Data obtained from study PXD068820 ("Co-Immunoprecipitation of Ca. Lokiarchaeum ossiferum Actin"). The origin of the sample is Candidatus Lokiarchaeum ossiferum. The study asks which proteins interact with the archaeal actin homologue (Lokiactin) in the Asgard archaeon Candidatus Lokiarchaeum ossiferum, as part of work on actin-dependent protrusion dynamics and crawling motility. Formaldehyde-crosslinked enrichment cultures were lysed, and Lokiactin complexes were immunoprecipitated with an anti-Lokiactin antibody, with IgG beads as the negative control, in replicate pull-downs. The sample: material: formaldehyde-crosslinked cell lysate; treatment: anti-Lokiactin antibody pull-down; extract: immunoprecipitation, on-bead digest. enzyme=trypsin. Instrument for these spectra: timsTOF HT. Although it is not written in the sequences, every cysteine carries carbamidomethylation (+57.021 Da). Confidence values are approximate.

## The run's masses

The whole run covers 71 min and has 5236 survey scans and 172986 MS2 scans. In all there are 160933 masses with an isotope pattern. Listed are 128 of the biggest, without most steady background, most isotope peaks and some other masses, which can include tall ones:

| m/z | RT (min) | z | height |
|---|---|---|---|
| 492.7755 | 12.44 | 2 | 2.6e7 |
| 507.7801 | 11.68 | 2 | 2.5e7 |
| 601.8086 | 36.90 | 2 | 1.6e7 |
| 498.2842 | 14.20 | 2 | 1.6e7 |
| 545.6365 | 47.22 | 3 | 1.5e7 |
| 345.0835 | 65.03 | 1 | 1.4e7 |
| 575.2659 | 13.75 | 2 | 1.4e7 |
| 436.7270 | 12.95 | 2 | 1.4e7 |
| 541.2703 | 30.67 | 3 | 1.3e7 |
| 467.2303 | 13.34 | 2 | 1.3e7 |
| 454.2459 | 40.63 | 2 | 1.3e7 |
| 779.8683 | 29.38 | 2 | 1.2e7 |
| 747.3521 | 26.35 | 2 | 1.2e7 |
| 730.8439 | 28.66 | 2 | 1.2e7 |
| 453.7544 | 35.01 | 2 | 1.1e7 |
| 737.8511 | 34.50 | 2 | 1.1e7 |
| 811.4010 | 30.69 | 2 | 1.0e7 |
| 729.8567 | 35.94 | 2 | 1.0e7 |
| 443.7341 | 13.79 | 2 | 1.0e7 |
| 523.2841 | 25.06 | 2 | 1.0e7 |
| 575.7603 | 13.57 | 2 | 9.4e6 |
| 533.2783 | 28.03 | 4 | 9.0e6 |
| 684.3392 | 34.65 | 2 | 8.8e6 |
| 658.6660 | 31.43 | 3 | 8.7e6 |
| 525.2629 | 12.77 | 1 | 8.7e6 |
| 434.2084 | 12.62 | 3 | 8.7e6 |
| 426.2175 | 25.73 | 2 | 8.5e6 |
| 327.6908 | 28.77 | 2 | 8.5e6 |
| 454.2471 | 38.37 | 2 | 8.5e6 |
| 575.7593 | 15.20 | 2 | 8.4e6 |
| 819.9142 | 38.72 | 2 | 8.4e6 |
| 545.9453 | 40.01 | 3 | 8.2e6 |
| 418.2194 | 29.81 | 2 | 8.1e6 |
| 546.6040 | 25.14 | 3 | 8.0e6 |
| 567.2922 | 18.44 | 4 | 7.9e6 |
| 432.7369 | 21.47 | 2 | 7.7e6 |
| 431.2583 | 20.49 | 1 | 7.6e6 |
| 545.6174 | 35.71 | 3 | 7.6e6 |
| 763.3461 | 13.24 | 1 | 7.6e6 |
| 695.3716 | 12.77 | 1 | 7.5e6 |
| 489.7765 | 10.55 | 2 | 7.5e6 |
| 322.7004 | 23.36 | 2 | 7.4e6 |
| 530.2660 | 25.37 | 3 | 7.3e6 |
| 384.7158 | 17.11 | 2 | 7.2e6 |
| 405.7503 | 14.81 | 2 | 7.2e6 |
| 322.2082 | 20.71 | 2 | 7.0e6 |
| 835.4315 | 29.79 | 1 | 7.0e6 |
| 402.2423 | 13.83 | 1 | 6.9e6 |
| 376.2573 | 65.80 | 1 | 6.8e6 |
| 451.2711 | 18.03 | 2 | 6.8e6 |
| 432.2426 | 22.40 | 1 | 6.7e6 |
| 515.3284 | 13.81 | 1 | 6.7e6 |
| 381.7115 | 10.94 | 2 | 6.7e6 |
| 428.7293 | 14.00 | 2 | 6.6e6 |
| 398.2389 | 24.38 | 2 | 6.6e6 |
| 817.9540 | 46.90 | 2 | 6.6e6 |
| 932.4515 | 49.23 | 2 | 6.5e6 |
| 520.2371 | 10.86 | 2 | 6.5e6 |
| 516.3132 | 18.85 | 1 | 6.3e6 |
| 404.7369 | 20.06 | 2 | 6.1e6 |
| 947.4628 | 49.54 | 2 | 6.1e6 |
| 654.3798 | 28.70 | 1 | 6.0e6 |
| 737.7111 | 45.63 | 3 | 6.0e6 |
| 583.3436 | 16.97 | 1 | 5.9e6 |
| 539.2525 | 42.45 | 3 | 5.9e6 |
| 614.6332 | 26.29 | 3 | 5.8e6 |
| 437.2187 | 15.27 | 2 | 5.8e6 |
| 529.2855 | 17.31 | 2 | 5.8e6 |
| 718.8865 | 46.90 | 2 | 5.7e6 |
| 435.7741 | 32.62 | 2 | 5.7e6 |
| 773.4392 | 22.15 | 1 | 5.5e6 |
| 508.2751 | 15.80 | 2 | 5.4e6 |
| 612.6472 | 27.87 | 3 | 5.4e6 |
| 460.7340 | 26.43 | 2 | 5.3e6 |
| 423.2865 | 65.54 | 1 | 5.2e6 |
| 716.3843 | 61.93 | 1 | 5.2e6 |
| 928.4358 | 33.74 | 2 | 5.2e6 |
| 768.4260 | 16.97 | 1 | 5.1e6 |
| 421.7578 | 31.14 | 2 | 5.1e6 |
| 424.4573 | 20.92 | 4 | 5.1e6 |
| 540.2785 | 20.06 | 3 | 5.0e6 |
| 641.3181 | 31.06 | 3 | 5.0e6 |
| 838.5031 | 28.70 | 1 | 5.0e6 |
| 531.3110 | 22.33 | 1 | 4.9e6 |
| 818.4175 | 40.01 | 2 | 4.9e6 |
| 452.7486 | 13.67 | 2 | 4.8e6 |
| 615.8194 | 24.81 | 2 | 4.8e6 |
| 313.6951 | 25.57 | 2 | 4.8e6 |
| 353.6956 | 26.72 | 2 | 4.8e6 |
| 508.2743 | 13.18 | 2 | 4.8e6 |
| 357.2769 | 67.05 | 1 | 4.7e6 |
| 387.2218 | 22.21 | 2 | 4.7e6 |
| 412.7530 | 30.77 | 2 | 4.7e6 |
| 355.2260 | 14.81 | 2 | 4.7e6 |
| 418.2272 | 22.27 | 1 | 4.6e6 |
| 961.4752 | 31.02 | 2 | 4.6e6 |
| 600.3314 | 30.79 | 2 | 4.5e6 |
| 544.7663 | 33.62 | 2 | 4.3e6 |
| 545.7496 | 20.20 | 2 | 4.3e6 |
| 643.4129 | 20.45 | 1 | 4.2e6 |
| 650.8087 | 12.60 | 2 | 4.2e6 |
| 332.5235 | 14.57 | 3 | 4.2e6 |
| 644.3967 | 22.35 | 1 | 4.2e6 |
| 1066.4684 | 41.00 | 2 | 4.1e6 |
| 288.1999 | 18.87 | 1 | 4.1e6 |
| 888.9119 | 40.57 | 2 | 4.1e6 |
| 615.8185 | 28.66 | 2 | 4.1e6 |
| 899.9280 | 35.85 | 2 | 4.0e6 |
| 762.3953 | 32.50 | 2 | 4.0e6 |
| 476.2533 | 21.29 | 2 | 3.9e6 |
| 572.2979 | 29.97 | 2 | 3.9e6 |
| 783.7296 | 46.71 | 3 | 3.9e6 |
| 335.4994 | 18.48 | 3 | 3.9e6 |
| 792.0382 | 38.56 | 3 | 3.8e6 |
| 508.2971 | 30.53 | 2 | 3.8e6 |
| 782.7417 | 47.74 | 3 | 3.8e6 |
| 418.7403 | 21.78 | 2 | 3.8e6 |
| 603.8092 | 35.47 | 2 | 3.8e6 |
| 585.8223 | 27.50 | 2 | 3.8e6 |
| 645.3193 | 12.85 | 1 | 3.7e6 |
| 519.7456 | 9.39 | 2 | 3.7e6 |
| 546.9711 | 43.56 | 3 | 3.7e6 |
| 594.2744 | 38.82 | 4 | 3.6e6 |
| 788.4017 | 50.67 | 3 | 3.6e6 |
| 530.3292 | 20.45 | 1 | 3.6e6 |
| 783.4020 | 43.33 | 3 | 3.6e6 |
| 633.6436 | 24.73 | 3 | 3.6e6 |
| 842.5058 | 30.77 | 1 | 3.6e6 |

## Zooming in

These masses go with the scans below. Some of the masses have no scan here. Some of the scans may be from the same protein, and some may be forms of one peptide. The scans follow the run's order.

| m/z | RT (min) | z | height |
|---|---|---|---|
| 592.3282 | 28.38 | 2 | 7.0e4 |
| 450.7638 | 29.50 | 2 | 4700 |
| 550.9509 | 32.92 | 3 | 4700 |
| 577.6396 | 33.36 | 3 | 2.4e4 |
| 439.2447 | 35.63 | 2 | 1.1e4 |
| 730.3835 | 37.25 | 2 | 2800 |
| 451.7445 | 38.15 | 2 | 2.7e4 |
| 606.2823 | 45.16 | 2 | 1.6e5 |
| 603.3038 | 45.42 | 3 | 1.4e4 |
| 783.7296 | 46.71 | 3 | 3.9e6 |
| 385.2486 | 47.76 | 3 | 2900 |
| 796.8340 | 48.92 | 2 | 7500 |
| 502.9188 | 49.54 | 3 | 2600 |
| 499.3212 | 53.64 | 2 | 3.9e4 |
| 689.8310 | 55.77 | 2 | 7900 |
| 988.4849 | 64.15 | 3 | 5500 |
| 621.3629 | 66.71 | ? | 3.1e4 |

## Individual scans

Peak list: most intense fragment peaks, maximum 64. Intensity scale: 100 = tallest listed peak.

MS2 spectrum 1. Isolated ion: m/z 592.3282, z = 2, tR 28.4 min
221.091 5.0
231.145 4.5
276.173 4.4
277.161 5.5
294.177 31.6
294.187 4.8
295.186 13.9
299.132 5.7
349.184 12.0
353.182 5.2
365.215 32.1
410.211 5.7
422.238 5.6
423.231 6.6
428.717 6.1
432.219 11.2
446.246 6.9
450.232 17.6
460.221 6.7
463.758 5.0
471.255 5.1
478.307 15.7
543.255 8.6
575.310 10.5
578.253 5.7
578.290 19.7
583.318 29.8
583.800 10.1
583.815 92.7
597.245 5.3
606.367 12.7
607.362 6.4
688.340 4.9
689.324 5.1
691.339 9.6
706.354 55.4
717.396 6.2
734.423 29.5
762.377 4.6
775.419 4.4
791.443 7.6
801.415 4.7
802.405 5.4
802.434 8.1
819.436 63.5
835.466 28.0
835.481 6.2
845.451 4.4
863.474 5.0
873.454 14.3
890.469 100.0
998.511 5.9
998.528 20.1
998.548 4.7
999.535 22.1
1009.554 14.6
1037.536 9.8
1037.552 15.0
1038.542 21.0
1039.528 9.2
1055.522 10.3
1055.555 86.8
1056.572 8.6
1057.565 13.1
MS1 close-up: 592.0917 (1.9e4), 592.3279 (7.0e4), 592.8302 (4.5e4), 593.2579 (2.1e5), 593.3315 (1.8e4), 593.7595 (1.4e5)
Proposed peptide: not identified

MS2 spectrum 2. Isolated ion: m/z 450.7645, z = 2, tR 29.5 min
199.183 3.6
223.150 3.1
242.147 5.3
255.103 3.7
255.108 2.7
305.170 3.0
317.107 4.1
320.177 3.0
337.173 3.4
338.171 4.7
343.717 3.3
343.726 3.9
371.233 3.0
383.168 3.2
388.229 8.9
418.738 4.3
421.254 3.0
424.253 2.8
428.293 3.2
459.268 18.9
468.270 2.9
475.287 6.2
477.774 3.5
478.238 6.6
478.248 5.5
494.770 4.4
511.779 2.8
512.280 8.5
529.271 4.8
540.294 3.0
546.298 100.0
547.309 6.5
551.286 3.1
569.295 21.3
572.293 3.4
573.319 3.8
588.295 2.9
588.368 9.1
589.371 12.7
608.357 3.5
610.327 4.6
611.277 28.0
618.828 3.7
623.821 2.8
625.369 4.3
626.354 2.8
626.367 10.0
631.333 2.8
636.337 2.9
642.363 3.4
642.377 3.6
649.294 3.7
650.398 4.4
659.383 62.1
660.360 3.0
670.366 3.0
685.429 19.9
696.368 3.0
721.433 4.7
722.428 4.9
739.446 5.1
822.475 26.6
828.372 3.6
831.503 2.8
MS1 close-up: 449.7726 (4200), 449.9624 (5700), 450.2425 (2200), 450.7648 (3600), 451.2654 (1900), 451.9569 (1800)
Proposed peptide: AGIISAVNR
Confidence: 98%
From: ABC transmembrane type-1 domain-containing protein (NEF87_000724, A0ABY6HLP8)
Peak annotations:
199.183 3.6 = n/a
223.150 3.1 = n/a
242.147 5.3 = b3
255.103 3.7 = n/a
255.108 2.7 = n/a
305.170 3.0 = n/a
317.107 4.1 = n/a
320.177 3.0 = n/a
337.173 3.4 = n/a
338.171 4.7 = n/a
343.717 3.3 = n/a
343.726 3.9 = n/a
371.233 3.0 = n/a
383.168 3.2 = n/a
388.229 8.9 = y3
418.738 4.3 = n/a
421.254 3.0 = n/a
424.253 2.8 = b5-H2O
428.293 3.2 = n/a
459.268 18.9 = y4
468.270 2.9 = n/a
475.287 6.2 = n/a
477.774 3.5 = n/a
478.238 6.6 = n/a
478.248 5.5 = n/a
494.770 4.4 = n/a
511.779 2.8 = n/a
512.280 8.5 = n/a
529.271 4.8 = y5-NH3
540.294 3.0 = n/a
546.298 100.0 = y5
547.309 6.5 = n/a
551.286 3.1 = n/a
569.295 21.3 = n/a
572.293 3.4 = n/a
573.319 3.8 = n/a
588.295 2.9 = n/a
588.368 9.1 = n/a
589.371 12.7 = n/a
608.357 3.5 = n/a
610.327 4.6 = n/a
611.277 28.0 = n/a
618.828 3.7 = n/a
623.821 2.8 = n/a
625.369 4.3 = n/a
626.354 2.8 = n/a
626.367 10.0 = n/a
631.333 2.8 = n/a
636.337 2.9 = n/a
642.363 3.4 = y6-NH3
642.377 3.6 = n/a
649.294 3.7 = n/a
650.398 4.4 = n/a
659.383 62.1 = y6
660.360 3.0 = n/a
670.366 3.0 = n/a
685.429 19.9 = n/a
696.368 3.0 = n/a
721.433 4.7 = n/a
722.428 4.9 = n/a
739.446 5.1 = n/a
822.475 26.6 = n/a
828.372 3.6 = n/a
831.503 2.8 = n/a

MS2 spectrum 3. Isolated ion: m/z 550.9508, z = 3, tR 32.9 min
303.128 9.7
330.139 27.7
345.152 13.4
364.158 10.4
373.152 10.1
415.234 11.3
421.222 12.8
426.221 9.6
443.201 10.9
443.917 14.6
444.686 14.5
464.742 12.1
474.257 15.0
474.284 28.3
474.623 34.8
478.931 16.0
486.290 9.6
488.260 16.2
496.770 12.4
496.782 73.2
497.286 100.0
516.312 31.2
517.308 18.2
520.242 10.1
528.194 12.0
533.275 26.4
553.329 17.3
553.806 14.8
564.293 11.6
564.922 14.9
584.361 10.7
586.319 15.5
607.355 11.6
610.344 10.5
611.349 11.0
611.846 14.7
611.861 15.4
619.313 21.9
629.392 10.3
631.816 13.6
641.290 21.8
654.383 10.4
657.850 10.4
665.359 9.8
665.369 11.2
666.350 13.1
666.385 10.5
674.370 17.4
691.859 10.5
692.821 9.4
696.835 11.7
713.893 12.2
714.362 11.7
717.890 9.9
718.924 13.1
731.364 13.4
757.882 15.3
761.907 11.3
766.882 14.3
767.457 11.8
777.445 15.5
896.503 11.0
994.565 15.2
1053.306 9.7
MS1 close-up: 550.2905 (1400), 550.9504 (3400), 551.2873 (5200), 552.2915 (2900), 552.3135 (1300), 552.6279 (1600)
Proposed peptide: ESSQNIPEHLAAINK
Confidence: 99%
From: D-aminoacyl-tRNA deacylase (NEF87_001857, A0ABY6HPZ4)
Peak annotations:
303.128 9.7 = SSQ internal
330.139 27.7 = SQN internal
345.152 13.4 = n/a
364.158 10.4 = n/a
373.152 10.1 = n/a
415.234 11.3 = n/a
421.222 12.8 = n/a
426.221 9.6 = n/a
443.201 10.9 = n/a
443.917 14.6 = n/a
444.686 14.5 = n/a
464.742 12.1 = n/a
474.257 15.0 = n/a
474.284 28.3 = n/a
474.623 34.8 = n/a
478.931 16.0 = y13+++
486.290 9.6 = n/a
488.260 16.2 = y9-NH3++
496.770 12.4 = n/a
496.782 73.2 = y9++
497.286 100.0 = n/a
516.312 31.2 = y5
517.308 18.2 = n/a
520.242 10.1 = n/a
528.194 12.0 = n/a
533.275 26.4 = n/a
553.329 17.3 = y10++
553.806 14.8 = n/a
564.293 11.6 = n/a
564.922 14.9 = n/a
584.361 10.7 = n/a
586.319 15.5 = n/a
607.355 11.6 = n/a
610.344 10.5 = y11++
611.349 11.0 = n/a
611.846 14.7 = n/a
611.861 15.4 = n/a
619.313 21.9 = n/a
629.392 10.3 = y6
631.816 13.6 = n/a
641.290 21.8 = b6-H2O
654.383 10.4 = n/a
657.850 10.4 = n/a
665.359 9.8 = n/a
665.369 11.2 = y12-H2O++
666.350 13.1 = n/a
666.385 10.5 = n/a
674.370 17.4 = y12++
691.859 10.5 = n/a
692.821 9.4 = n/a
696.835 11.7 = n/a
713.893 12.2 = n/a
714.362 11.7 = n/a
717.890 9.9 = y13++
718.924 13.1 = n/a
731.364 13.4 = n/a
757.882 15.3 = n/a
761.907 11.3 = n/a
766.882 14.3 = n/a
767.457 11.8 = n/a
777.445 15.5 = n/a
896.503 11.0 = n/a
994.565 15.2 = n/a
1053.306 9.7 = n/a

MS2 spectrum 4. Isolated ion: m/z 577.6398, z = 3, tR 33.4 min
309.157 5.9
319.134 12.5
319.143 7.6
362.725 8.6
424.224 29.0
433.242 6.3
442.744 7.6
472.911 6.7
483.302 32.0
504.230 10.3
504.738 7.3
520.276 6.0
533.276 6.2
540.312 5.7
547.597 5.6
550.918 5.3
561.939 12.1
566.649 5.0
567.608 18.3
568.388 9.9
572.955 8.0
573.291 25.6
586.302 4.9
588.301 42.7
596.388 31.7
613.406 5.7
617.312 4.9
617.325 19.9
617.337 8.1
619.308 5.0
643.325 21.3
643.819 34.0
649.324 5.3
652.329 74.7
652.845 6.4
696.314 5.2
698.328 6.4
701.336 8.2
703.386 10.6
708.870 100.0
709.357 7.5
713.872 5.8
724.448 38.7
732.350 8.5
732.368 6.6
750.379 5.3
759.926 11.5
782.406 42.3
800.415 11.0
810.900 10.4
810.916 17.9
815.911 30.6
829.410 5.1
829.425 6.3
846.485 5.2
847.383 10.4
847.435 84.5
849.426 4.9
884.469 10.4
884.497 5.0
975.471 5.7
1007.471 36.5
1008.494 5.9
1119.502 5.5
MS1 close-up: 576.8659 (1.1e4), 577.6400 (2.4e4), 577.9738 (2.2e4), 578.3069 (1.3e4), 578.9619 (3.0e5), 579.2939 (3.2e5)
Proposed peptide: RLVNIQCPTCQTIK
Confidence: 90%
From: CpXC domain-containing protein (NEF87_001368, A0ABY6HNJ2)
Peak annotations:
309.157 5.9 = n/a
319.134 12.5 = n/a
319.143 7.6 = n/a
362.725 8.6 = b6++
424.224 29.0 = y7++
433.242 6.3 = n/a
442.744 7.6 = b7++
472.911 6.7 = n/a
483.302 32.0 = b4
504.230 10.3 = y8++
504.738 7.3 = n/a
520.276 6.0 = n/a
533.276 6.2 = b9-NH3++
540.312 5.7 = n/a
547.597 5.6 = n/a
550.918 5.3 = n/a
561.939 12.1 = n/a
566.649 5.0 = n/a
567.608 18.3 = n/a
568.388 9.9 = n/a
572.955 8.0 = n/a
573.291 25.6 = n/a
586.302 4.9 = n/a
588.301 42.7 = n/a
596.388 31.7 = b5
613.406 5.7 = n/a
617.312 4.9 = n/a
617.325 19.9 = n/a
617.337 8.1 = n/a
619.308 5.0 = n/a
643.325 21.3 = n/a
643.819 34.0 = n/a
649.324 5.3 = y5
652.329 74.7 = n/a
652.845 6.4 = n/a
696.314 5.2 = n/a
698.328 6.4 = n/a
701.336 8.2 = n/a
703.386 10.6 = n/a
708.870 100.0 = n/a
709.357 7.5 = n/a
713.872 5.8 = n/a
724.448 38.7 = b6
732.350 8.5 = n/a
732.368 6.6 = y6-H2O
750.379 5.3 = y6
759.926 11.5 = n/a
782.406 42.3 = n/a
800.415 11.0 = n/a
810.900 10.4 = n/a
810.916 17.9 = n/a
815.911 30.6 = n/a
829.410 5.1 = n/a
829.425 6.3 = y7-H2O
846.485 5.2 = n/a
847.383 10.4 = n/a
847.435 84.5 = y7
849.426 4.9 = n/a
884.469 10.4 = b7
884.497 5.0 = n/a
975.471 5.7 = n/a
1007.471 36.5 = y8
1008.494 5.9 = n/a
1119.502 5.5 = n/a

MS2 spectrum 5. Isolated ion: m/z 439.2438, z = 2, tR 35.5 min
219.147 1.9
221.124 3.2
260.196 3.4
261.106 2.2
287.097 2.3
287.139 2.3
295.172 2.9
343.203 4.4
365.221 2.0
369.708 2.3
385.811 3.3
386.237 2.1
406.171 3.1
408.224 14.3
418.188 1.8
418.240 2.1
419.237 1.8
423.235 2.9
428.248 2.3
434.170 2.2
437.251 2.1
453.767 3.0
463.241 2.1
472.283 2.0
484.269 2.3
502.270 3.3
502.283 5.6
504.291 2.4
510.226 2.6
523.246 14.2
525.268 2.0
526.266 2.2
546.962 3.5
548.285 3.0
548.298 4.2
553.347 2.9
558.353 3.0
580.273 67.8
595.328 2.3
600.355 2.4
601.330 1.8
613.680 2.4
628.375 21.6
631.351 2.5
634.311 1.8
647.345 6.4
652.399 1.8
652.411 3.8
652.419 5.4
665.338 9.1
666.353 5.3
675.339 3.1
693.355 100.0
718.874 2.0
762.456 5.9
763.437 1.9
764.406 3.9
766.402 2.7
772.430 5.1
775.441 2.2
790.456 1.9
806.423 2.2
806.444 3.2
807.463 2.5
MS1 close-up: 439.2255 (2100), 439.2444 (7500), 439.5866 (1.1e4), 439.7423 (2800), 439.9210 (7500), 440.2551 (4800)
Proposed peptide: ALLGDGGFK
Confidence: 90%
From: ABC transmembrane type-1 domain-containing protein (NEF87_000724, A0ABY6HLP8)
Peak annotations:
219.147 1.9 = n/a
221.124 3.2 = n/a
260.196 3.4 = n/a
261.106 2.2 = n/a
287.097 2.3 = GDGG internal
287.139 2.3 = n/a
295.172 2.9 = n/a
343.203 4.4 = n/a
365.221 2.0 = n/a
369.708 2.3 = n/a
385.811 3.3 = n/a
386.237 2.1 = n/a
406.171 3.1 = n/a
408.224 14.3 = y4
418.188 1.8 = n/a
418.240 2.1 = n/a
419.237 1.8 = n/a
423.235 2.9 = n/a
428.248 2.3 = n/a
434.170 2.2 = n/a
437.251 2.1 = n/a
453.767 3.0 = n/a
463.241 2.1 = n/a
472.283 2.0 = n/a
484.269 2.3 = n/a
502.270 3.3 = n/a
502.283 5.6 = n/a
504.291 2.4 = n/a
510.226 2.6 = n/a
523.246 14.2 = y5
525.268 2.0 = n/a
526.266 2.2 = n/a
546.962 3.5 = n/a
548.285 3.0 = n/a
548.298 4.2 = n/a
553.347 2.9 = n/a
558.353 3.0 = n/a
580.273 67.8 = y6
595.328 2.3 = n/a
600.355 2.4 = n/a
601.330 1.8 = n/a
613.680 2.4 = n/a
628.375 21.6 = n/a
631.351 2.5 = n/a
634.311 1.8 = n/a
647.345 6.4 = n/a
652.399 1.8 = n/a
652.411 3.8 = n/a
652.419 5.4 = n/a
665.338 9.1 = n/a
666.353 5.3 = n/a
675.339 3.1 = y7-H2O
693.355 100.0 = y7
718.874 2.0 = n/a
762.456 5.9 = n/a
763.437 1.9 = n/a
764.406 3.9 = n/a
766.402 2.7 = n/a
772.430 5.1 = n/a
775.441 2.2 = n/a
790.456 1.9 = n/a
806.423 2.2 = n/a
806.444 3.2 = y8
807.463 2.5 = n/a
Apparently also in the isolation window: HPPAVYVLPPAR (3+), giving 553.347 (y5), 652.411 (y6), 665.338 (b6), 764.406 (b7)

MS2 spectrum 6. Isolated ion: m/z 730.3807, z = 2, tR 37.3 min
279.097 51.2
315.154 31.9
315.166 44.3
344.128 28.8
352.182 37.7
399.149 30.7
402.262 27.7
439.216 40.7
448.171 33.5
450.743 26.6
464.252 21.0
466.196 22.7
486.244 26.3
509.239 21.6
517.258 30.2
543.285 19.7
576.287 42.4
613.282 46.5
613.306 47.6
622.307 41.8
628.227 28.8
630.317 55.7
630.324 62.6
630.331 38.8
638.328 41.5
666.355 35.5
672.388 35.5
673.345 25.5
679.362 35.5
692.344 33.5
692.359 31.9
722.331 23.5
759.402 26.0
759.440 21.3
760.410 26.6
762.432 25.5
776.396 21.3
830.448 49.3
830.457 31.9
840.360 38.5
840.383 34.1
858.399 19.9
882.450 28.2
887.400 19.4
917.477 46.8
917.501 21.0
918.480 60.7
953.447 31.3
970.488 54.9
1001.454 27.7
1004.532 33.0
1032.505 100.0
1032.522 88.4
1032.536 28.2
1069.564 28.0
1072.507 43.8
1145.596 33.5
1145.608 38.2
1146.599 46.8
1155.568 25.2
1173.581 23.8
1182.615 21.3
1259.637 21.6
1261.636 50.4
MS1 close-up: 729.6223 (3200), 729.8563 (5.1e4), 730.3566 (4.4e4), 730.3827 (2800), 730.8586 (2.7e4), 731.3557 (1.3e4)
Proposed peptide: SLNIDSASFHQIK
Confidence: 99%
From: L-erythro-3,5-diaminohexanoate dehydrogenase N-terminal domain-containing protein (NEF87_002591, A0ABY6HUP6)
Peak annotations:
279.097 51.2 = n/a
315.154 31.9 = n/a
315.166 44.3 = b3
344.128 28.8 = n/a
352.182 37.7 = n/a
399.149 30.7 = n/a
402.262 27.7 = n/a
439.216 40.7 = n/a
448.171 33.5 = n/a
450.743 26.6 = n/a
464.252 21.0 = n/a
466.196 22.7 = n/a
486.244 26.3 = n/a
509.239 21.6 = n/a
517.258 30.2 = n/a
543.285 19.7 = b5
576.287 42.4 = n/a
613.282 46.5 = b6-NH3
613.306 47.6 = n/a
622.307 41.8 = n/a
628.227 28.8 = n/a
630.317 55.7 = b6
630.324 62.6 = y11++
630.331 38.8 = n/a
638.328 41.5 = n/a
666.355 35.5 = n/a
672.388 35.5 = y5
673.345 25.5 = n/a
679.362 35.5 = n/a
692.344 33.5 = n/a
692.359 31.9 = n/a
722.331 23.5 = n/a
759.402 26.0 = y6
759.440 21.3 = n/a
760.410 26.6 = n/a
762.432 25.5 = n/a
776.396 21.3 = n/a
830.448 49.3 = y7
830.457 31.9 = n/a
840.360 38.5 = n/a
840.383 34.1 = n/a
858.399 19.9 = n/a
882.450 28.2 = n/a
887.400 19.4 = n/a
917.477 46.8 = y8
917.501 21.0 = n/a
918.480 60.7 = n/a
953.447 31.3 = n/a
970.488 54.9 = n/a
1001.454 27.7 = n/a
1004.532 33.0 = n/a
1032.505 100.0 = y9
1032.522 88.4 = n/a
1032.536 28.2 = n/a
1069.564 28.0 = n/a
1072.507 43.8 = b10
1145.596 33.5 = y10
1145.608 38.2 = n/a
1146.599 46.8 = y10 13C
1155.568 25.2 = n/a
1173.581 23.8 = n/a
1182.615 21.3 = n/a
1259.637 21.6 = y11
1261.636 50.4 = n/a

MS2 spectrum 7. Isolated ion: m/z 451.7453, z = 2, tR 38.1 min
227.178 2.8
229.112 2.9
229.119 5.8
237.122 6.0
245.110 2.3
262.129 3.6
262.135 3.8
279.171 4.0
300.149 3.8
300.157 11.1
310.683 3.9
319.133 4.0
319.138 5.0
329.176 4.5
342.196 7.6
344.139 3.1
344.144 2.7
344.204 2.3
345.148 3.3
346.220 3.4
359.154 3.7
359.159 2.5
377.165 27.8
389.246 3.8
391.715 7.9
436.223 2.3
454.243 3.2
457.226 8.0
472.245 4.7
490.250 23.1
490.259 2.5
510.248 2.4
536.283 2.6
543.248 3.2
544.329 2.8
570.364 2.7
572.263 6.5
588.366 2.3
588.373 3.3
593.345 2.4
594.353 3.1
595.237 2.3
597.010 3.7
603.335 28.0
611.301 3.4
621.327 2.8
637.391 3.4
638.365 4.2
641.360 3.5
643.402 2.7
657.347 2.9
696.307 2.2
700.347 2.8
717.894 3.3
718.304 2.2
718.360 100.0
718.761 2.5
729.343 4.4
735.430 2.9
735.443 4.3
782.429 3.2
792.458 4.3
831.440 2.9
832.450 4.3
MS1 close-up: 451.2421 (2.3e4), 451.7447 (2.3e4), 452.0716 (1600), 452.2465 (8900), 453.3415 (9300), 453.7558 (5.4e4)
Proposed peptide: ALDILDDK
Confidence: 99%
From: CpXC domain-containing protein (NEF87_001368, A0ABY6HNJ2)
Peak annotations:
227.178 2.8 = n/a
229.112 2.9 = n/a
229.119 5.8 = LD internal
237.122 6.0 = n/a
245.110 2.3 = y2-NH3
262.129 3.6 = n/a
262.135 3.8 = y2
279.171 4.0 = n/a
300.149 3.8 = n/a
300.157 11.1 = b3
310.683 3.9 = n/a
319.133 4.0 = n/a
319.138 5.0 = n/a
329.176 4.5 = n/a
342.196 7.6 = n/a
344.139 3.1 = n/a
344.144 2.7 = LDD internal
344.204 2.3 = n/a
345.148 3.3 = n/a
346.220 3.4 = n/a
359.154 3.7 = y3-H2O
359.159 2.5 = n/a
377.165 27.8 = y3
389.246 3.8 = n/a
391.715 7.9 = n/a
436.223 2.3 = n/a
454.243 3.2 = n/a
457.226 8.0 = DILD internal
472.245 4.7 = y4-H2O
490.250 23.1 = y4
490.259 2.5 = n/a
510.248 2.4 = n/a
536.283 2.6 = n/a
543.248 3.2 = n/a
544.329 2.8 = n/a
570.364 2.7 = n/a
572.263 6.5 = n/a
588.366 2.3 = n/a
588.373 3.3 = n/a
593.345 2.4 = n/a
594.353 3.1 = n/a
595.237 2.3 = n/a
597.010 3.7 = n/a
603.335 28.0 = y5
611.301 3.4 = n/a
621.327 2.8 = n/a
637.391 3.4 = n/a
638.365 4.2 = n/a
641.360 3.5 = b6
643.402 2.7 = n/a
657.347 2.9 = n/a
696.307 2.2 = n/a
700.347 2.8 = y6-H2O
717.894 3.3 = n/a
718.304 2.2 = n/a
718.360 100.0 = y6
718.761 2.5 = n/a
729.343 4.4 = n/a
735.430 2.9 = n/a
735.443 4.3 = n/a
782.429 3.2 = n/a
792.458 4.3 = n/a
831.440 2.9 = y7
832.450 4.3 = n/a

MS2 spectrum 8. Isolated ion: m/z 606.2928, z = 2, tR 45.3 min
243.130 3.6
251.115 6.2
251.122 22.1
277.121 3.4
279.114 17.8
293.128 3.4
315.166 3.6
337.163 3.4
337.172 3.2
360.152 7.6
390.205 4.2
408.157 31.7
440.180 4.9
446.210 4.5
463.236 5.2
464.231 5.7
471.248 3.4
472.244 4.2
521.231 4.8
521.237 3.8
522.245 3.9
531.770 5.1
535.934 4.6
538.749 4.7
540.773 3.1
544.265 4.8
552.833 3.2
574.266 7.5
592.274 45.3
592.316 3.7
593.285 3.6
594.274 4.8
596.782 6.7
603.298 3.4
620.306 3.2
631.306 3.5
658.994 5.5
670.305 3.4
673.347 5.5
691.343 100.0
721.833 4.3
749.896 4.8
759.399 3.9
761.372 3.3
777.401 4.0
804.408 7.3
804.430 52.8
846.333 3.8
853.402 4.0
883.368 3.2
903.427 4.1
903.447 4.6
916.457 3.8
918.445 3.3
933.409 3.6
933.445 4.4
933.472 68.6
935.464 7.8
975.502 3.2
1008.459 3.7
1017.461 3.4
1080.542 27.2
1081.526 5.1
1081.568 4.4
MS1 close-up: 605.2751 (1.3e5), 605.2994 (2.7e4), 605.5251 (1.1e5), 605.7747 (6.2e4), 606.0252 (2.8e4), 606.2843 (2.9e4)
Proposed peptide: MFEIVEMQGK
Confidence: 99%
From: L-erythro-3,5-diaminohexanoate dehydrogenase N-terminal domain-containing protein (NEF87_002591, A0ABY6HUP6)
Peak annotations:
243.130 3.6 = n/a
251.115 6.2 = n/a
251.122 22.1 = a2
277.121 3.4 = n/a
279.114 17.8 = b2
293.128 3.4 = n/a
315.166 3.6 = y3-NH3
337.163 3.4 = n/a
337.172 3.2 = y6-H2O++
360.152 7.6 = n/a
390.205 4.2 = n/a
408.157 31.7 = b3
440.180 4.9 = n/a
446.210 4.5 = y4-NH3
463.236 5.2 = y4
464.231 5.7 = n/a
471.248 3.4 = n/a
472.244 4.2 = n/a
521.231 4.8 = n/a
521.237 3.8 = b4
522.245 3.9 = n/a
531.770 5.1 = y9-H2O++
535.934 4.6 = n/a
538.749 4.7 = n/a
540.773 3.1 = y9++
544.265 4.8 = n/a
552.833 3.2 = n/a
574.266 7.5 = y5-H2O
592.274 45.3 = y5
592.316 3.7 = a5
593.285 3.6 = n/a
594.274 4.8 = n/a
596.782 6.7 = n/a
603.298 3.4 = n/a
620.306 3.2 = b5
631.306 3.5 = n/a
658.994 5.5 = n/a
670.305 3.4 = n/a
673.347 5.5 = y6-H2O
691.343 100.0 = y6
721.833 4.3 = n/a
749.896 4.8 = n/a
759.399 3.9 = n/a
761.372 3.3 = n/a
777.401 4.0 = n/a
804.408 7.3 = n/a
804.430 52.8 = y7
846.333 3.8 = n/a
853.402 4.0 = n/a
883.368 3.2 = n/a
903.427 4.1 = n/a
903.447 4.6 = n/a
916.457 3.8 = y8-NH3
918.445 3.3 = n/a
933.409 3.6 = n/a
933.445 4.4 = n/a
933.472 68.6 = y8
935.464 7.8 = n/a
975.502 3.2 = n/a
1008.459 3.7 = b8
1017.461 3.4 = n/a
1080.542 27.2 = y9
1081.526 5.1 = n/a
1081.568 4.4 = n/a

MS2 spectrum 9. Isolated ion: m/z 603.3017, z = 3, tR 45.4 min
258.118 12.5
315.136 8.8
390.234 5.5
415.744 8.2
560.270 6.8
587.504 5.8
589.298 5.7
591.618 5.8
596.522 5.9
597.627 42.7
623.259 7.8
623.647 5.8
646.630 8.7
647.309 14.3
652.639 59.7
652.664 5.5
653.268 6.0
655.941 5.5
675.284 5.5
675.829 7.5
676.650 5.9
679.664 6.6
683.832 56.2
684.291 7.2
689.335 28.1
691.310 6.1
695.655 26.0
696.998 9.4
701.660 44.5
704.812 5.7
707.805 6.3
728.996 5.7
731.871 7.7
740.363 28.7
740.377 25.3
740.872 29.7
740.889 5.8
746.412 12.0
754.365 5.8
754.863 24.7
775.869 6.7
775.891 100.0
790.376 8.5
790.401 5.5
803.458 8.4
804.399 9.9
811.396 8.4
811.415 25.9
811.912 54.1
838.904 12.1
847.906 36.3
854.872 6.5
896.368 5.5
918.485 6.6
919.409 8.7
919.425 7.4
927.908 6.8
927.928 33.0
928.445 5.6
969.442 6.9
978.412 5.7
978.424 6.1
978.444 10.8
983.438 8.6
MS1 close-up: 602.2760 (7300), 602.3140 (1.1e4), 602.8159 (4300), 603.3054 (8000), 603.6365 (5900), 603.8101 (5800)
Proposed peptide: WAAIYEEDVRAELDK
Confidence: 90%
From: CpXC domain-containing protein (NEF87_001368, A0ABY6HNJ2)
Peak annotations:
258.118 12.5 = n/a
315.136 8.8 = n/a
390.234 5.5 = n/a
415.744 8.2 = y7++
560.270 6.8 = n/a
587.504 5.8 = n/a
589.298 5.7 = n/a
591.618 5.8 = n/a
596.522 5.9 = n/a
597.627 42.7 = p-NH3+++
623.259 7.8 = n/a
623.647 5.8 = n/a
646.630 8.7 = n/a
647.309 14.3 = n/a
652.639 59.7 = n/a
652.664 5.5 = n/a
653.268 6.0 = n/a
655.941 5.5 = n/a
675.284 5.5 = n/a
675.829 7.5 = n/a
676.650 5.9 = n/a
679.664 6.6 = n/a
683.832 56.2 = y11++
684.291 7.2 = n/a
689.335 28.1 = n/a
691.310 6.1 = n/a
695.655 26.0 = n/a
696.998 9.4 = n/a
701.660 44.5 = n/a
704.812 5.7 = n/a
707.805 6.3 = n/a
728.996 5.7 = n/a
731.871 7.7 = y12-NH3++
740.363 28.7 = n/a
740.377 25.3 = y12++
740.872 29.7 = y12++ 13C
740.889 5.8 = n/a
746.412 12.0 = n/a
754.365 5.8 = n/a
754.863 24.7 = n/a
775.869 6.7 = n/a
775.891 100.0 = y13++
790.376 8.5 = n/a
790.401 5.5 = n/a
803.458 8.4 = n/a
804.399 9.9 = n/a
811.396 8.4 = n/a
811.415 25.9 = y14++
811.912 54.1 = n/a
838.904 12.1 = n/a
847.906 36.3 = n/a
854.872 6.5 = n/a
896.368 5.5 = n/a
918.485 6.6 = n/a
919.409 8.7 = n/a
919.425 7.4 = n/a
927.908 6.8 = n/a
927.928 33.0 = n/a
928.445 5.6 = n/a
969.442 6.9 = n/a
978.412 5.7 = n/a
978.424 6.1 = b8
978.444 10.8 = n/a
983.438 8.6 = n/a

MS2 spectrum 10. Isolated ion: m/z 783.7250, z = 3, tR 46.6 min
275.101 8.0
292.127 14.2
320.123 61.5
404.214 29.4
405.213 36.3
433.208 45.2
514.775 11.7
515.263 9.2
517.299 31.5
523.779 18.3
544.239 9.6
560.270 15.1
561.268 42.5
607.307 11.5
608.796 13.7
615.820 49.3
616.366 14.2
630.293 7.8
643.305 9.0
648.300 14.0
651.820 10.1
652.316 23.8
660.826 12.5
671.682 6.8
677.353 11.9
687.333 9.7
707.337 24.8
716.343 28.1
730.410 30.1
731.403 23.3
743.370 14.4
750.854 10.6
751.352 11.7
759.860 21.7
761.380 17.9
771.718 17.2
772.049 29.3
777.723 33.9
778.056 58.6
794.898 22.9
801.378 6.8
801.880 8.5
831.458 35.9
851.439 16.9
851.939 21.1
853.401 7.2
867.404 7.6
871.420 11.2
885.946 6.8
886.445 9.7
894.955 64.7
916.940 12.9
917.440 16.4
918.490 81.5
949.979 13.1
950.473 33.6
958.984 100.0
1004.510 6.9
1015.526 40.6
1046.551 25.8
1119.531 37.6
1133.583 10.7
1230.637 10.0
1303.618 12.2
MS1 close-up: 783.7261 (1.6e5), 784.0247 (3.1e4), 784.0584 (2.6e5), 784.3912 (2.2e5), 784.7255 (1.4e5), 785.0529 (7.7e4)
Proposed peptide: no confident match
A peptide near this m/z would explain some peaks: NGFIQSLKDDPSQSTNVLGEAK (3+), giving 404.214 (y4), 517.299 (y5), 616.366 (y6), 730.410 (y7), 831.458 (y8), 918.490 (y9), 1046.551 (y10), 1133.583 (y11), 1230.637 (y12)

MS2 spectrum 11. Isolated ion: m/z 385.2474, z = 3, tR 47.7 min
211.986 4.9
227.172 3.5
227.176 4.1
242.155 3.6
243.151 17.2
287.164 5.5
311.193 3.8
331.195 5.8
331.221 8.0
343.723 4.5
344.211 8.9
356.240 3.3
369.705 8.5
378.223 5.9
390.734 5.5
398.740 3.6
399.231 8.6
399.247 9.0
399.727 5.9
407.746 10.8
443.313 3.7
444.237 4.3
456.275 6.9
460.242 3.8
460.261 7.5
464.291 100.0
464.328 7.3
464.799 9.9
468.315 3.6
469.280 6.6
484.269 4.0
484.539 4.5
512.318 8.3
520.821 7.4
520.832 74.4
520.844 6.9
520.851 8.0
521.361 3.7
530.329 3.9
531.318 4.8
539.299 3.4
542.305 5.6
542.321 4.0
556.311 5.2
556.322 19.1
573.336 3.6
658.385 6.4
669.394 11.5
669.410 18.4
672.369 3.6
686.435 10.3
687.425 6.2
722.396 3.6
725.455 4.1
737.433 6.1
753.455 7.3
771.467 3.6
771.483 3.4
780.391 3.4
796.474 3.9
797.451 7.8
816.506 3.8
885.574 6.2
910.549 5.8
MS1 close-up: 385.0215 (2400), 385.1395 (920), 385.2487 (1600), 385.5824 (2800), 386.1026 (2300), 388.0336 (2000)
Proposed peptide: LLLQILERR
Confidence: 90%
From: CpXC domain-containing protein (NEF87_001368, A0ABY6HNJ2)
Peak annotations:
211.986 4.9 = n/a
227.172 3.5 = n/a
227.176 4.1 = b2
242.155 3.6 = n/a
243.151 17.2 = n/a
287.164 5.5 = n/a
311.193 3.8 = n/a
331.195 5.8 = n/a
331.221 8.0 = y2
343.723 4.5 = y5++
344.211 8.9 = n/a
356.240 3.3 = n/a
369.705 8.5 = n/a
378.223 5.9 = n/a
390.734 5.5 = n/a
398.740 3.6 = y6-H2O++
399.231 8.6 = y6-NH3++
399.247 9.0 = n/a
399.727 5.9 = n/a
407.746 10.8 = y6++
443.313 3.7 = n/a
444.237 4.3 = n/a
456.275 6.9 = n/a
460.242 3.8 = n/a
460.261 7.5 = y3
464.291 100.0 = y7++
464.328 7.3 = n/a
464.799 9.9 = n/a
468.315 3.6 = b4
469.280 6.6 = n/a
484.269 4.0 = n/a
484.539 4.5 = n/a
512.318 8.3 = y8-NH3++
520.821 7.4 = n/a
520.832 74.4 = y8++
520.844 6.9 = n/a
520.851 8.0 = n/a
521.361 3.7 = n/a
530.329 3.9 = n/a
531.318 4.8 = n/a
539.299 3.4 = n/a
542.305 5.6 = n/a
542.321 4.0 = n/a
556.311 5.2 = n/a
556.322 19.1 = y4-NH3
573.336 3.6 = y4
658.385 6.4 = n/a
669.394 11.5 = n/a
669.410 18.4 = y5-NH3
672.369 3.6 = n/a
686.435 10.3 = y5
687.425 6.2 = n/a
722.396 3.6 = n/a
725.455 4.1 = n/a
737.433 6.1 = n/a
753.455 7.3 = n/a
771.467 3.6 = n/a
771.483 3.4 = n/a
780.391 3.4 = n/a
796.474 3.9 = y6-H2O
797.451 7.8 = y6-NH3
816.506 3.8 = n/a
885.574 6.2 = n/a
910.549 5.8 = y7-NH3

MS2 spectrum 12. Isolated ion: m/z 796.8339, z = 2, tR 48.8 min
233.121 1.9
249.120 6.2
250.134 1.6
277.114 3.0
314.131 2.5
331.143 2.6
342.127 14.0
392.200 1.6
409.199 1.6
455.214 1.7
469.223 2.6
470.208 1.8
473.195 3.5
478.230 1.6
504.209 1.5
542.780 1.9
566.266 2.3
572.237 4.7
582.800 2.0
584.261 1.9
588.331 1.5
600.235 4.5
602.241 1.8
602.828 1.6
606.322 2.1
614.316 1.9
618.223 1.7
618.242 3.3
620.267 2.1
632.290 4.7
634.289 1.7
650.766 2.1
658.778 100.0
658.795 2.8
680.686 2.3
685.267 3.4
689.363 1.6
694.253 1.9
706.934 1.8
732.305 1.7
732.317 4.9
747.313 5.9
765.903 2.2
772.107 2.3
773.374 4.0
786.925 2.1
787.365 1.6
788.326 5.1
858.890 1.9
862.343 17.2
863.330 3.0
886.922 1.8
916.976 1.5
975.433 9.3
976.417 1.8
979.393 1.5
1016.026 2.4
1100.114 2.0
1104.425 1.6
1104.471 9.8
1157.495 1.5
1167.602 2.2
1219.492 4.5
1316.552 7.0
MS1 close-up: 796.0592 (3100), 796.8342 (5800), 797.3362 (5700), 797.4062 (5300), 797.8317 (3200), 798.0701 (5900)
Proposed peptide: EFPDEIDDYMYR
Confidence: 99%
From: CpXC domain-containing protein (NEF87_001368, A0ABY6HNJ2)
Peak annotations:
233.121 1.9 = n/a
249.120 6.2 = a2
250.134 1.6 = n/a
277.114 3.0 = b2
314.131 2.5 = n/a
331.143 2.6 = n/a
342.127 14.0 = n/a
392.200 1.6 = n/a
409.199 1.6 = n/a
455.214 1.7 = PDEI internal
469.223 2.6 = y3
470.208 1.8 = n/a
473.195 3.5 = n/a
478.230 1.6 = n/a
504.209 1.5 = n/a
542.780 1.9 = n/a
566.266 2.3 = n/a
572.237 4.7 = n/a
582.800 2.0 = n/a
584.261 1.9 = n/a
588.331 1.5 = n/a
600.235 4.5 = b5-H2O
602.241 1.8 = n/a
602.828 1.6 = n/a
606.322 2.1 = n/a
614.316 1.9 = n/a
618.223 1.7 = n/a
618.242 3.3 = b5
620.267 2.1 = n/a
632.290 4.7 = y4
634.289 1.7 = n/a
650.766 2.1 = n/a
658.778 100.0 = y10++
658.795 2.8 = n/a
680.686 2.3 = n/a
685.267 3.4 = PDEIDD internal
689.363 1.6 = n/a
694.253 1.9 = n/a
706.934 1.8 = n/a
732.305 1.7 = n/a
732.317 4.9 = y11++
747.313 5.9 = y5
765.903 2.2 = n/a
772.107 2.3 = n/a
773.374 4.0 = n/a
786.925 2.1 = n/a
787.365 1.6 = n/a
788.326 5.1 = p-NH3++
858.890 1.9 = n/a
862.343 17.2 = y6
863.330 3.0 = n/a
886.922 1.8 = n/a
916.976 1.5 = n/a
975.433 9.3 = y7
976.417 1.8 = n/a
979.393 1.5 = n/a
1016.026 2.4 = n/a
1100.114 2.0 = n/a
1104.425 1.6 = n/a
1104.471 9.8 = y8
1157.495 1.5 = n/a
1167.602 2.2 = n/a
1219.492 4.5 = y9
1316.552 7.0 = y10

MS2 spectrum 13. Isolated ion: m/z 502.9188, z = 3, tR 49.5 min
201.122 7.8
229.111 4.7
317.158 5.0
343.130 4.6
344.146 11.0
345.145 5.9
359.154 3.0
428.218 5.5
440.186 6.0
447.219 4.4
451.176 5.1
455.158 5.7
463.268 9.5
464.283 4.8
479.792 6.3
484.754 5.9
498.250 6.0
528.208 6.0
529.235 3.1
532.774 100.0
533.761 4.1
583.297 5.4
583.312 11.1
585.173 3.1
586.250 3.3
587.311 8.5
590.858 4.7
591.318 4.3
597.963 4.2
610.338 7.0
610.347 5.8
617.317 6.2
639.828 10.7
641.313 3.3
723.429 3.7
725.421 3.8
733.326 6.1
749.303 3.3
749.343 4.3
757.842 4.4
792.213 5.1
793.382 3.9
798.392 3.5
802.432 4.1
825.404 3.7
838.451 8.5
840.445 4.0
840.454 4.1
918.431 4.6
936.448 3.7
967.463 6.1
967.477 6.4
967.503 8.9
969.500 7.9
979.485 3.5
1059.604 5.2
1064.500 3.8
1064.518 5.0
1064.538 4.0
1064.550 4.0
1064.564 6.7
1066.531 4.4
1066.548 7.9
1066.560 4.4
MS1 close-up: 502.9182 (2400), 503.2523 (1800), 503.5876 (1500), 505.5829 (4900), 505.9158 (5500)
Proposed peptide: DIDVPEDLFMGKK
Confidence: 99%
From: CpXC domain-containing protein (NEF87_001368, A0ABY6HNJ2)
Peak annotations:
201.122 7.8 = a2
229.111 4.7 = n/a
317.158 5.0 = n/a
343.130 4.6 = n/a
344.146 11.0 = b3
345.145 5.9 = n/a
359.154 3.0 = n/a
428.218 5.5 = n/a
440.186 6.0 = n/a
447.219 4.4 = n/a
451.176 5.1 = n/a
455.158 5.7 = n/a
463.268 9.5 = y4
464.283 4.8 = n/a
479.792 6.3 = n/a
484.754 5.9 = n/a
498.250 6.0 = n/a
528.208 6.0 = n/a
529.235 3.1 = n/a
532.774 100.0 = y9++
533.761 4.1 = n/a
583.297 5.4 = n/a
583.312 11.1 = n/a
585.173 3.1 = n/a
586.250 3.3 = n/a
587.311 8.5 = n/a
590.858 4.7 = n/a
591.318 4.3 = n/a
597.963 4.2 = n/a
610.338 7.0 = y5
610.347 5.8 = n/a
617.317 6.2 = n/a
639.828 10.7 = y11++
641.313 3.3 = n/a
723.429 3.7 = y6
725.421 3.8 = n/a
733.326 6.1 = PEDLFM internal
749.303 3.3 = n/a
749.343 4.3 = n/a
757.842 4.4 = n/a
792.213 5.1 = n/a
793.382 3.9 = n/a
798.392 3.5 = n/a
802.432 4.1 = n/a
825.404 3.7 = n/a
838.451 8.5 = y7
840.445 4.0 = n/a
840.454 4.1 = n/a
918.431 4.6 = n/a
936.448 3.7 = n/a
967.463 6.1 = n/a
967.477 6.4 = n/a
967.503 8.9 = y8
969.500 7.9 = n/a
979.485 3.5 = n/a
1059.604 5.2 = n/a
1064.500 3.8 = n/a
1064.518 5.0 = n/a
1064.538 4.0 = n/a
1064.550 4.0 = y9
1064.564 6.7 = n/a
1066.531 4.4 = n/a
1066.548 7.9 = n/a
1066.560 4.4 = n/a

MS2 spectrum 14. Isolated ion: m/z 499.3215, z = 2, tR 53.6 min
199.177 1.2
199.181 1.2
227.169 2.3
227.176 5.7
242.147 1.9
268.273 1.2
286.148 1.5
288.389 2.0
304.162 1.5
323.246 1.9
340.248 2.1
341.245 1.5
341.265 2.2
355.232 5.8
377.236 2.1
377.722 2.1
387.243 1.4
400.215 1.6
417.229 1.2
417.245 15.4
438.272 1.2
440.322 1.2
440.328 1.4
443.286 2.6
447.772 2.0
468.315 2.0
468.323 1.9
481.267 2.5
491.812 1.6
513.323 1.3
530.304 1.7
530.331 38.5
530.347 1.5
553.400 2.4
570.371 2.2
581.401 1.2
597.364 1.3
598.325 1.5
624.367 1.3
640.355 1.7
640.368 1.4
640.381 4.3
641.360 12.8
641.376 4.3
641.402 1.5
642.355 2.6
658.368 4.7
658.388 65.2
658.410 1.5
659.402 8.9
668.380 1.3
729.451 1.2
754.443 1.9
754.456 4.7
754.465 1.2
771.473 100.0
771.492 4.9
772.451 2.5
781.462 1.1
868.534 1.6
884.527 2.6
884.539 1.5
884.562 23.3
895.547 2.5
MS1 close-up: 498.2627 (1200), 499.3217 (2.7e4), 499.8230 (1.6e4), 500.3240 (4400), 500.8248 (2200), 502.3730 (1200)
Against scan 11, the neutral mass is about 156.09 Da lighter. The peaks in common include scan 11's b2 and b4. Shifted by that mass: scan 11's y3 to 304.162 (y2 here), y4 to 417.245 (y3 here), y5 to 530.331 (y4 here).
Proposed peptide: LLLQILER
Confidence: 99%
From: CpXC domain-containing protein (NEF87_001368, A0ABY6HNJ2)
Peak annotations:
199.177 1.2 = n/a
199.181 1.2 = a2
227.169 2.3 = n/a
227.176 5.7 = b2
242.147 1.9 = n/a
268.273 1.2 = n/a
286.148 1.5 = y2-H2O
288.389 2.0 = n/a
304.162 1.5 = y2
323.246 1.9 = n/a
340.248 2.1 = n/a
341.245 1.5 = n/a
341.265 2.2 = n/a
355.232 5.8 = LLQ internal
377.236 2.1 = y6-H2O++
377.722 2.1 = n/a
387.243 1.4 = n/a
400.215 1.6 = y3-NH3
417.229 1.2 = n/a
417.245 15.4 = y3
438.272 1.2 = n/a
440.322 1.2 = a4
440.328 1.4 = n/a
443.286 2.6 = n/a
447.772 2.0 = n/a
468.315 2.0 = b4
468.323 1.9 = n/a
481.267 2.5 = n/a
491.812 1.6 = n/a
513.323 1.3 = n/a
530.304 1.7 = n/a
530.331 38.5 = y4
530.347 1.5 = n/a
553.400 2.4 = n/a
570.371 2.2 = n/a
581.401 1.2 = b5
597.364 1.3 = n/a
598.325 1.5 = n/a
624.367 1.3 = n/a
640.355 1.7 = n/a
640.368 1.4 = n/a
640.381 4.3 = y5-H2O
641.360 12.8 = y5-NH3
641.376 4.3 = n/a
641.402 1.5 = n/a
642.355 2.6 = n/a
658.368 4.7 = n/a
658.388 65.2 = y5
658.410 1.5 = n/a
659.402 8.9 = n/a
668.380 1.3 = n/a
729.451 1.2 = n/a
754.443 1.9 = y6-NH3
754.456 4.7 = n/a
754.465 1.2 = n/a
771.473 100.0 = y6
771.492 4.9 = n/a
772.451 2.5 = n/a
781.462 1.1 = n/a
868.534 1.6 = n/a
884.527 2.6 = n/a
884.539 1.5 = n/a
884.562 23.3 = y7
895.547 2.5 = n/a

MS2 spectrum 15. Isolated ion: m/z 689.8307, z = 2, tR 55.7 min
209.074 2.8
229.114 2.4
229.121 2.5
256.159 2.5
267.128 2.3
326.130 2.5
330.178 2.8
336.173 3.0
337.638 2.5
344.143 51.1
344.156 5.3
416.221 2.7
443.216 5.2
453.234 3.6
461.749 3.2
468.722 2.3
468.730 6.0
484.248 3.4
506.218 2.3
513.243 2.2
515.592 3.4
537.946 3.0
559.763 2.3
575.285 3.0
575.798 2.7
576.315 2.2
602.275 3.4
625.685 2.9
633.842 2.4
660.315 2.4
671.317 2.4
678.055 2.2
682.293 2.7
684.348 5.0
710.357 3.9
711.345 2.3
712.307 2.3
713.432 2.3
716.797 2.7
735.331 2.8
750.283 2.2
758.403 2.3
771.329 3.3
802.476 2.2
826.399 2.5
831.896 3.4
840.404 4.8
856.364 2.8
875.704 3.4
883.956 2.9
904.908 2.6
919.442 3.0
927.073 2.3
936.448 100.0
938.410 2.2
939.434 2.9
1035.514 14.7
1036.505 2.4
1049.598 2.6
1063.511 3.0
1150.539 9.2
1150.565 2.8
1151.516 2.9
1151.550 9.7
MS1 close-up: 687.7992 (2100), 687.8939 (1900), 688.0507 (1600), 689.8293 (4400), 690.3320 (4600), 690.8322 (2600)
Compared with scan 13, this peptide measures about 128.09 Da lighter. The peaks in common include that scan's b3. Shifted by that mass, divided by the ion's charge: scan 13's y7 to 710.357 (y6 here), y9 to 936.448 (y8 here), y9++ to 468.730 (y8++ here).
Proposed peptide: DIDVPEDLFMGK
Confidence: 90%
From: CpXC domain-containing protein (NEF87_001368, A0ABY6HNJ2)
Peak annotations:
209.074 2.8 = n/a
229.114 2.4 = n/a
229.121 2.5 = b2
256.159 2.5 = n/a
267.128 2.3 = n/a
326.130 2.5 = b3-H2O
330.178 2.8 = n/a
336.173 3.0 = n/a
337.638 2.5 = n/a
344.143 51.1 = b3
344.156 5.3 = n/a
416.221 2.7 = n/a
443.216 5.2 = b4
453.234 3.6 = n/a
461.749 3.2 = n/a
468.722 2.3 = n/a
468.730 6.0 = y8++
484.248 3.4 = n/a
506.218 2.3 = n/a
513.243 2.2 = n/a
515.592 3.4 = n/a
537.946 3.0 = n/a
559.763 2.3 = n/a
575.285 3.0 = n/a
575.798 2.7 = n/a
576.315 2.2 = n/a
602.275 3.4 = n/a
625.685 2.9 = n/a
633.842 2.4 = n/a
660.315 2.4 = n/a
671.317 2.4 = n/a
678.055 2.2 = n/a
682.293 2.7 = n/a
684.348 5.0 = n/a
710.357 3.9 = y6
711.345 2.3 = n/a
712.307 2.3 = n/a
713.432 2.3 = n/a
716.797 2.7 = n/a
735.331 2.8 = n/a
750.283 2.2 = n/a
758.403 2.3 = n/a
771.329 3.3 = n/a
802.476 2.2 = n/a
826.399 2.5 = n/a
831.896 3.4 = n/a
840.404 4.8 = n/a
856.364 2.8 = n/a
875.704 3.4 = n/a
883.956 2.9 = n/a
904.908 2.6 = n/a
919.442 3.0 = n/a
927.073 2.3 = n/a
936.448 100.0 = y8
938.410 2.2 = n/a
939.434 2.9 = n/a
1035.514 14.7 = y9
1036.505 2.4 = n/a
1049.598 2.6 = n/a
1063.511 3.0 = n/a
1150.539 9.2 = y10
1150.565 2.8 = n/a
1151.516 2.9 = n/a
1151.550 9.7 = y10 13C

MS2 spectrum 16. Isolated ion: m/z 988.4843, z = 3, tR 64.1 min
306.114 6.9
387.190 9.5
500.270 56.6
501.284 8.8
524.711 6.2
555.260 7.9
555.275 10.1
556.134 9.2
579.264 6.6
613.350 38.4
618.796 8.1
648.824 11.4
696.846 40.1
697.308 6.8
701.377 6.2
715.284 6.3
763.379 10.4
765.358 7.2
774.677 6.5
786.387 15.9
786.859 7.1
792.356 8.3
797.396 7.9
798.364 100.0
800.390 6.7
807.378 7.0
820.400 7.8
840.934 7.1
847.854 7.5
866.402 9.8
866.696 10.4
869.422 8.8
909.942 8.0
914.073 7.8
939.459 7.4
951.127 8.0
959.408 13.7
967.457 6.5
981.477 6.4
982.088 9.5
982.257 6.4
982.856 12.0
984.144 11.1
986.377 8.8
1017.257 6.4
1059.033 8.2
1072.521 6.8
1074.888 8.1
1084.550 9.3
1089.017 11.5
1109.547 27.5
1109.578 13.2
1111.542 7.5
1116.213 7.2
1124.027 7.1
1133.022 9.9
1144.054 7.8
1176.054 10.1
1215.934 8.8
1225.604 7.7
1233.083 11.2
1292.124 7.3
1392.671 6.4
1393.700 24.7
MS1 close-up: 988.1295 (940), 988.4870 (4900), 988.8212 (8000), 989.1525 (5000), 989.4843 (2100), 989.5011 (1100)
Proposed peptide: TDALVISAQNDVENTPWPTIPFDYEK
Confidence: 60%
From: CpXC domain-containing protein (NEF87_001368, A0ABY6HNJ2), if the peptide is right
Peak annotations:
306.114 6.9 = n/a
387.190 9.5 = n/a
500.270 56.6 = b5
501.284 8.8 = n/a
524.711 6.2 = n/a
555.260 7.9 = n/a
555.275 10.1 = y9++
556.134 9.2 = n/a
579.264 6.6 = n/a
613.350 38.4 = b6
618.796 8.1 = n/a
648.824 11.4 = n/a
696.846 40.1 = y11++
697.308 6.8 = n/a
701.377 6.2 = n/a
715.284 6.3 = n/a
763.379 10.4 = n/a
765.358 7.2 = n/a
774.677 6.5 = n/a
786.387 15.9 = n/a
786.859 7.1 = n/a
792.356 8.3 = n/a
797.396 7.9 = n/a
798.364 100.0 = y6
800.390 6.7 = n/a
807.378 7.0 = n/a
820.400 7.8 = n/a
840.934 7.1 = n/a
847.854 7.5 = n/a
866.402 9.8 = n/a
866.696 10.4 = n/a
869.422 8.8 = n/a
909.942 8.0 = y15-NH3++
914.073 7.8 = n/a
939.459 7.4 = n/a
951.127 8.0 = n/a
959.408 13.7 = n/a
967.457 6.5 = y16-NH3++
981.477 6.4 = n/a
982.088 9.5 = n/a
982.257 6.4 = n/a
982.856 12.0 = n/a
984.144 11.1 = n/a
986.377 8.8 = n/a
1017.257 6.4 = n/a
1059.033 8.2 = n/a
1072.521 6.8 = n/a
1074.888 8.1 = n/a
1084.550 9.3 = n/a
1089.017 11.5 = n/a
1109.547 27.5 = y9
1109.578 13.2 = n/a
1111.542 7.5 = b11-NH3
1116.213 7.2 = n/a
1124.027 7.1 = y19-NH3++
1133.022 9.9 = n/a
1144.054 7.8 = n/a
1176.054 10.1 = y20++
1215.934 8.8 = n/a
1225.604 7.7 = n/a
1233.083 11.2 = n/a
1292.124 7.3 = n/a
1392.671 6.4 = y11
1393.700 24.7 = n/a

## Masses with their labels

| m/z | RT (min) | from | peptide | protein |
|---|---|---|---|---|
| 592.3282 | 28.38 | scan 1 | unknown | - |
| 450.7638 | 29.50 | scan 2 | AGIISAVNR | ABC transmembrane type-1 domain-containing protein (A0ABY6HLP8) |
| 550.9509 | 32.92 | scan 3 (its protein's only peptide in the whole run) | ESSQNIPEHLAAINK | D-aminoacyl-tRNA deacylase (A0ABY6HPZ4) (rests on one peptide) |
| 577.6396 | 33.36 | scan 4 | RLVNIQCPTCQTIK | CpXC domain-containing protein (A0ABY6HNJ2) |
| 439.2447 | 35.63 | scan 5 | ALLGDGGFK | ABC transmembrane type-1 domain-containing protein (A0ABY6HLP8) |
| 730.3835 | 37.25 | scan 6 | SLNIDSASFHQIK | L-erythro-3,5-diaminohexanoate dehydrogenase N-terminal domain-containing protein (A0ABY6HUP6) |
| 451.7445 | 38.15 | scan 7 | ALDILDDK | CpXC domain-containing protein (A0ABY6HNJ2) |
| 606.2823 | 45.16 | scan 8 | MFEIVEMQGK | L-erythro-3,5-diaminohexanoate dehydrogenase N-terminal domain-containing protein (A0ABY6HUP6) |
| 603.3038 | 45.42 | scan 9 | WAAIYEEDVRAELDK | CpXC domain-containing protein (A0ABY6HNJ2) |
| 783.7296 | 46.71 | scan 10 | unknown | - |
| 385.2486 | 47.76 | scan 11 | LLLQILERR | CpXC domain-containing protein (A0ABY6HNJ2) |
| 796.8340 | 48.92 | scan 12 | EFPDEIDDYMYR | CpXC domain-containing protein (A0ABY6HNJ2) |
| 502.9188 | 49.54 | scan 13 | DIDVPEDLFMGKK | CpXC domain-containing protein (A0ABY6HNJ2) |
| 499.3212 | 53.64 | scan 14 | LLLQILER | CpXC domain-containing protein (A0ABY6HNJ2) |
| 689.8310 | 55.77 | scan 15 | DIDVPEDLFMGK | CpXC domain-containing protein (A0ABY6HNJ2) |
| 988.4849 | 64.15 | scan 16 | TDALVISAQNDVENTPWPTIPFDYEK (uncertain) | CpXC domain-containing protein (A0ABY6HNJ2), if the peptide is right |
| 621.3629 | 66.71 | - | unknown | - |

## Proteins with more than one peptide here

- Scans 2 and 5: 2 peptides of ABC transmembrane type-1 domain-containing protein (NEF87_000724, A0ABY6HLP8). These scans cover residues 39-47 and 125-133 of its 347 residues.
- Scans 4, 7, 9, 11, 12, 13, 14 and 15: 8 peptides of CpXC domain-containing protein (NEF87_001368, A0ABY6HNJ2). These scans cover residues 5-31, 186-193 and 220-255 of its 275 residues. Scan 16 may belong here too.
- Scans 6 and 8: 2 peptides of L-erythro-3,5-diaminohexanoate dehydrogenase N-terminal domain-containing protein (NEF87_002591, A0ABY6HUP6). These scans cover residues 44-56 and 70-79 of its 346 residues.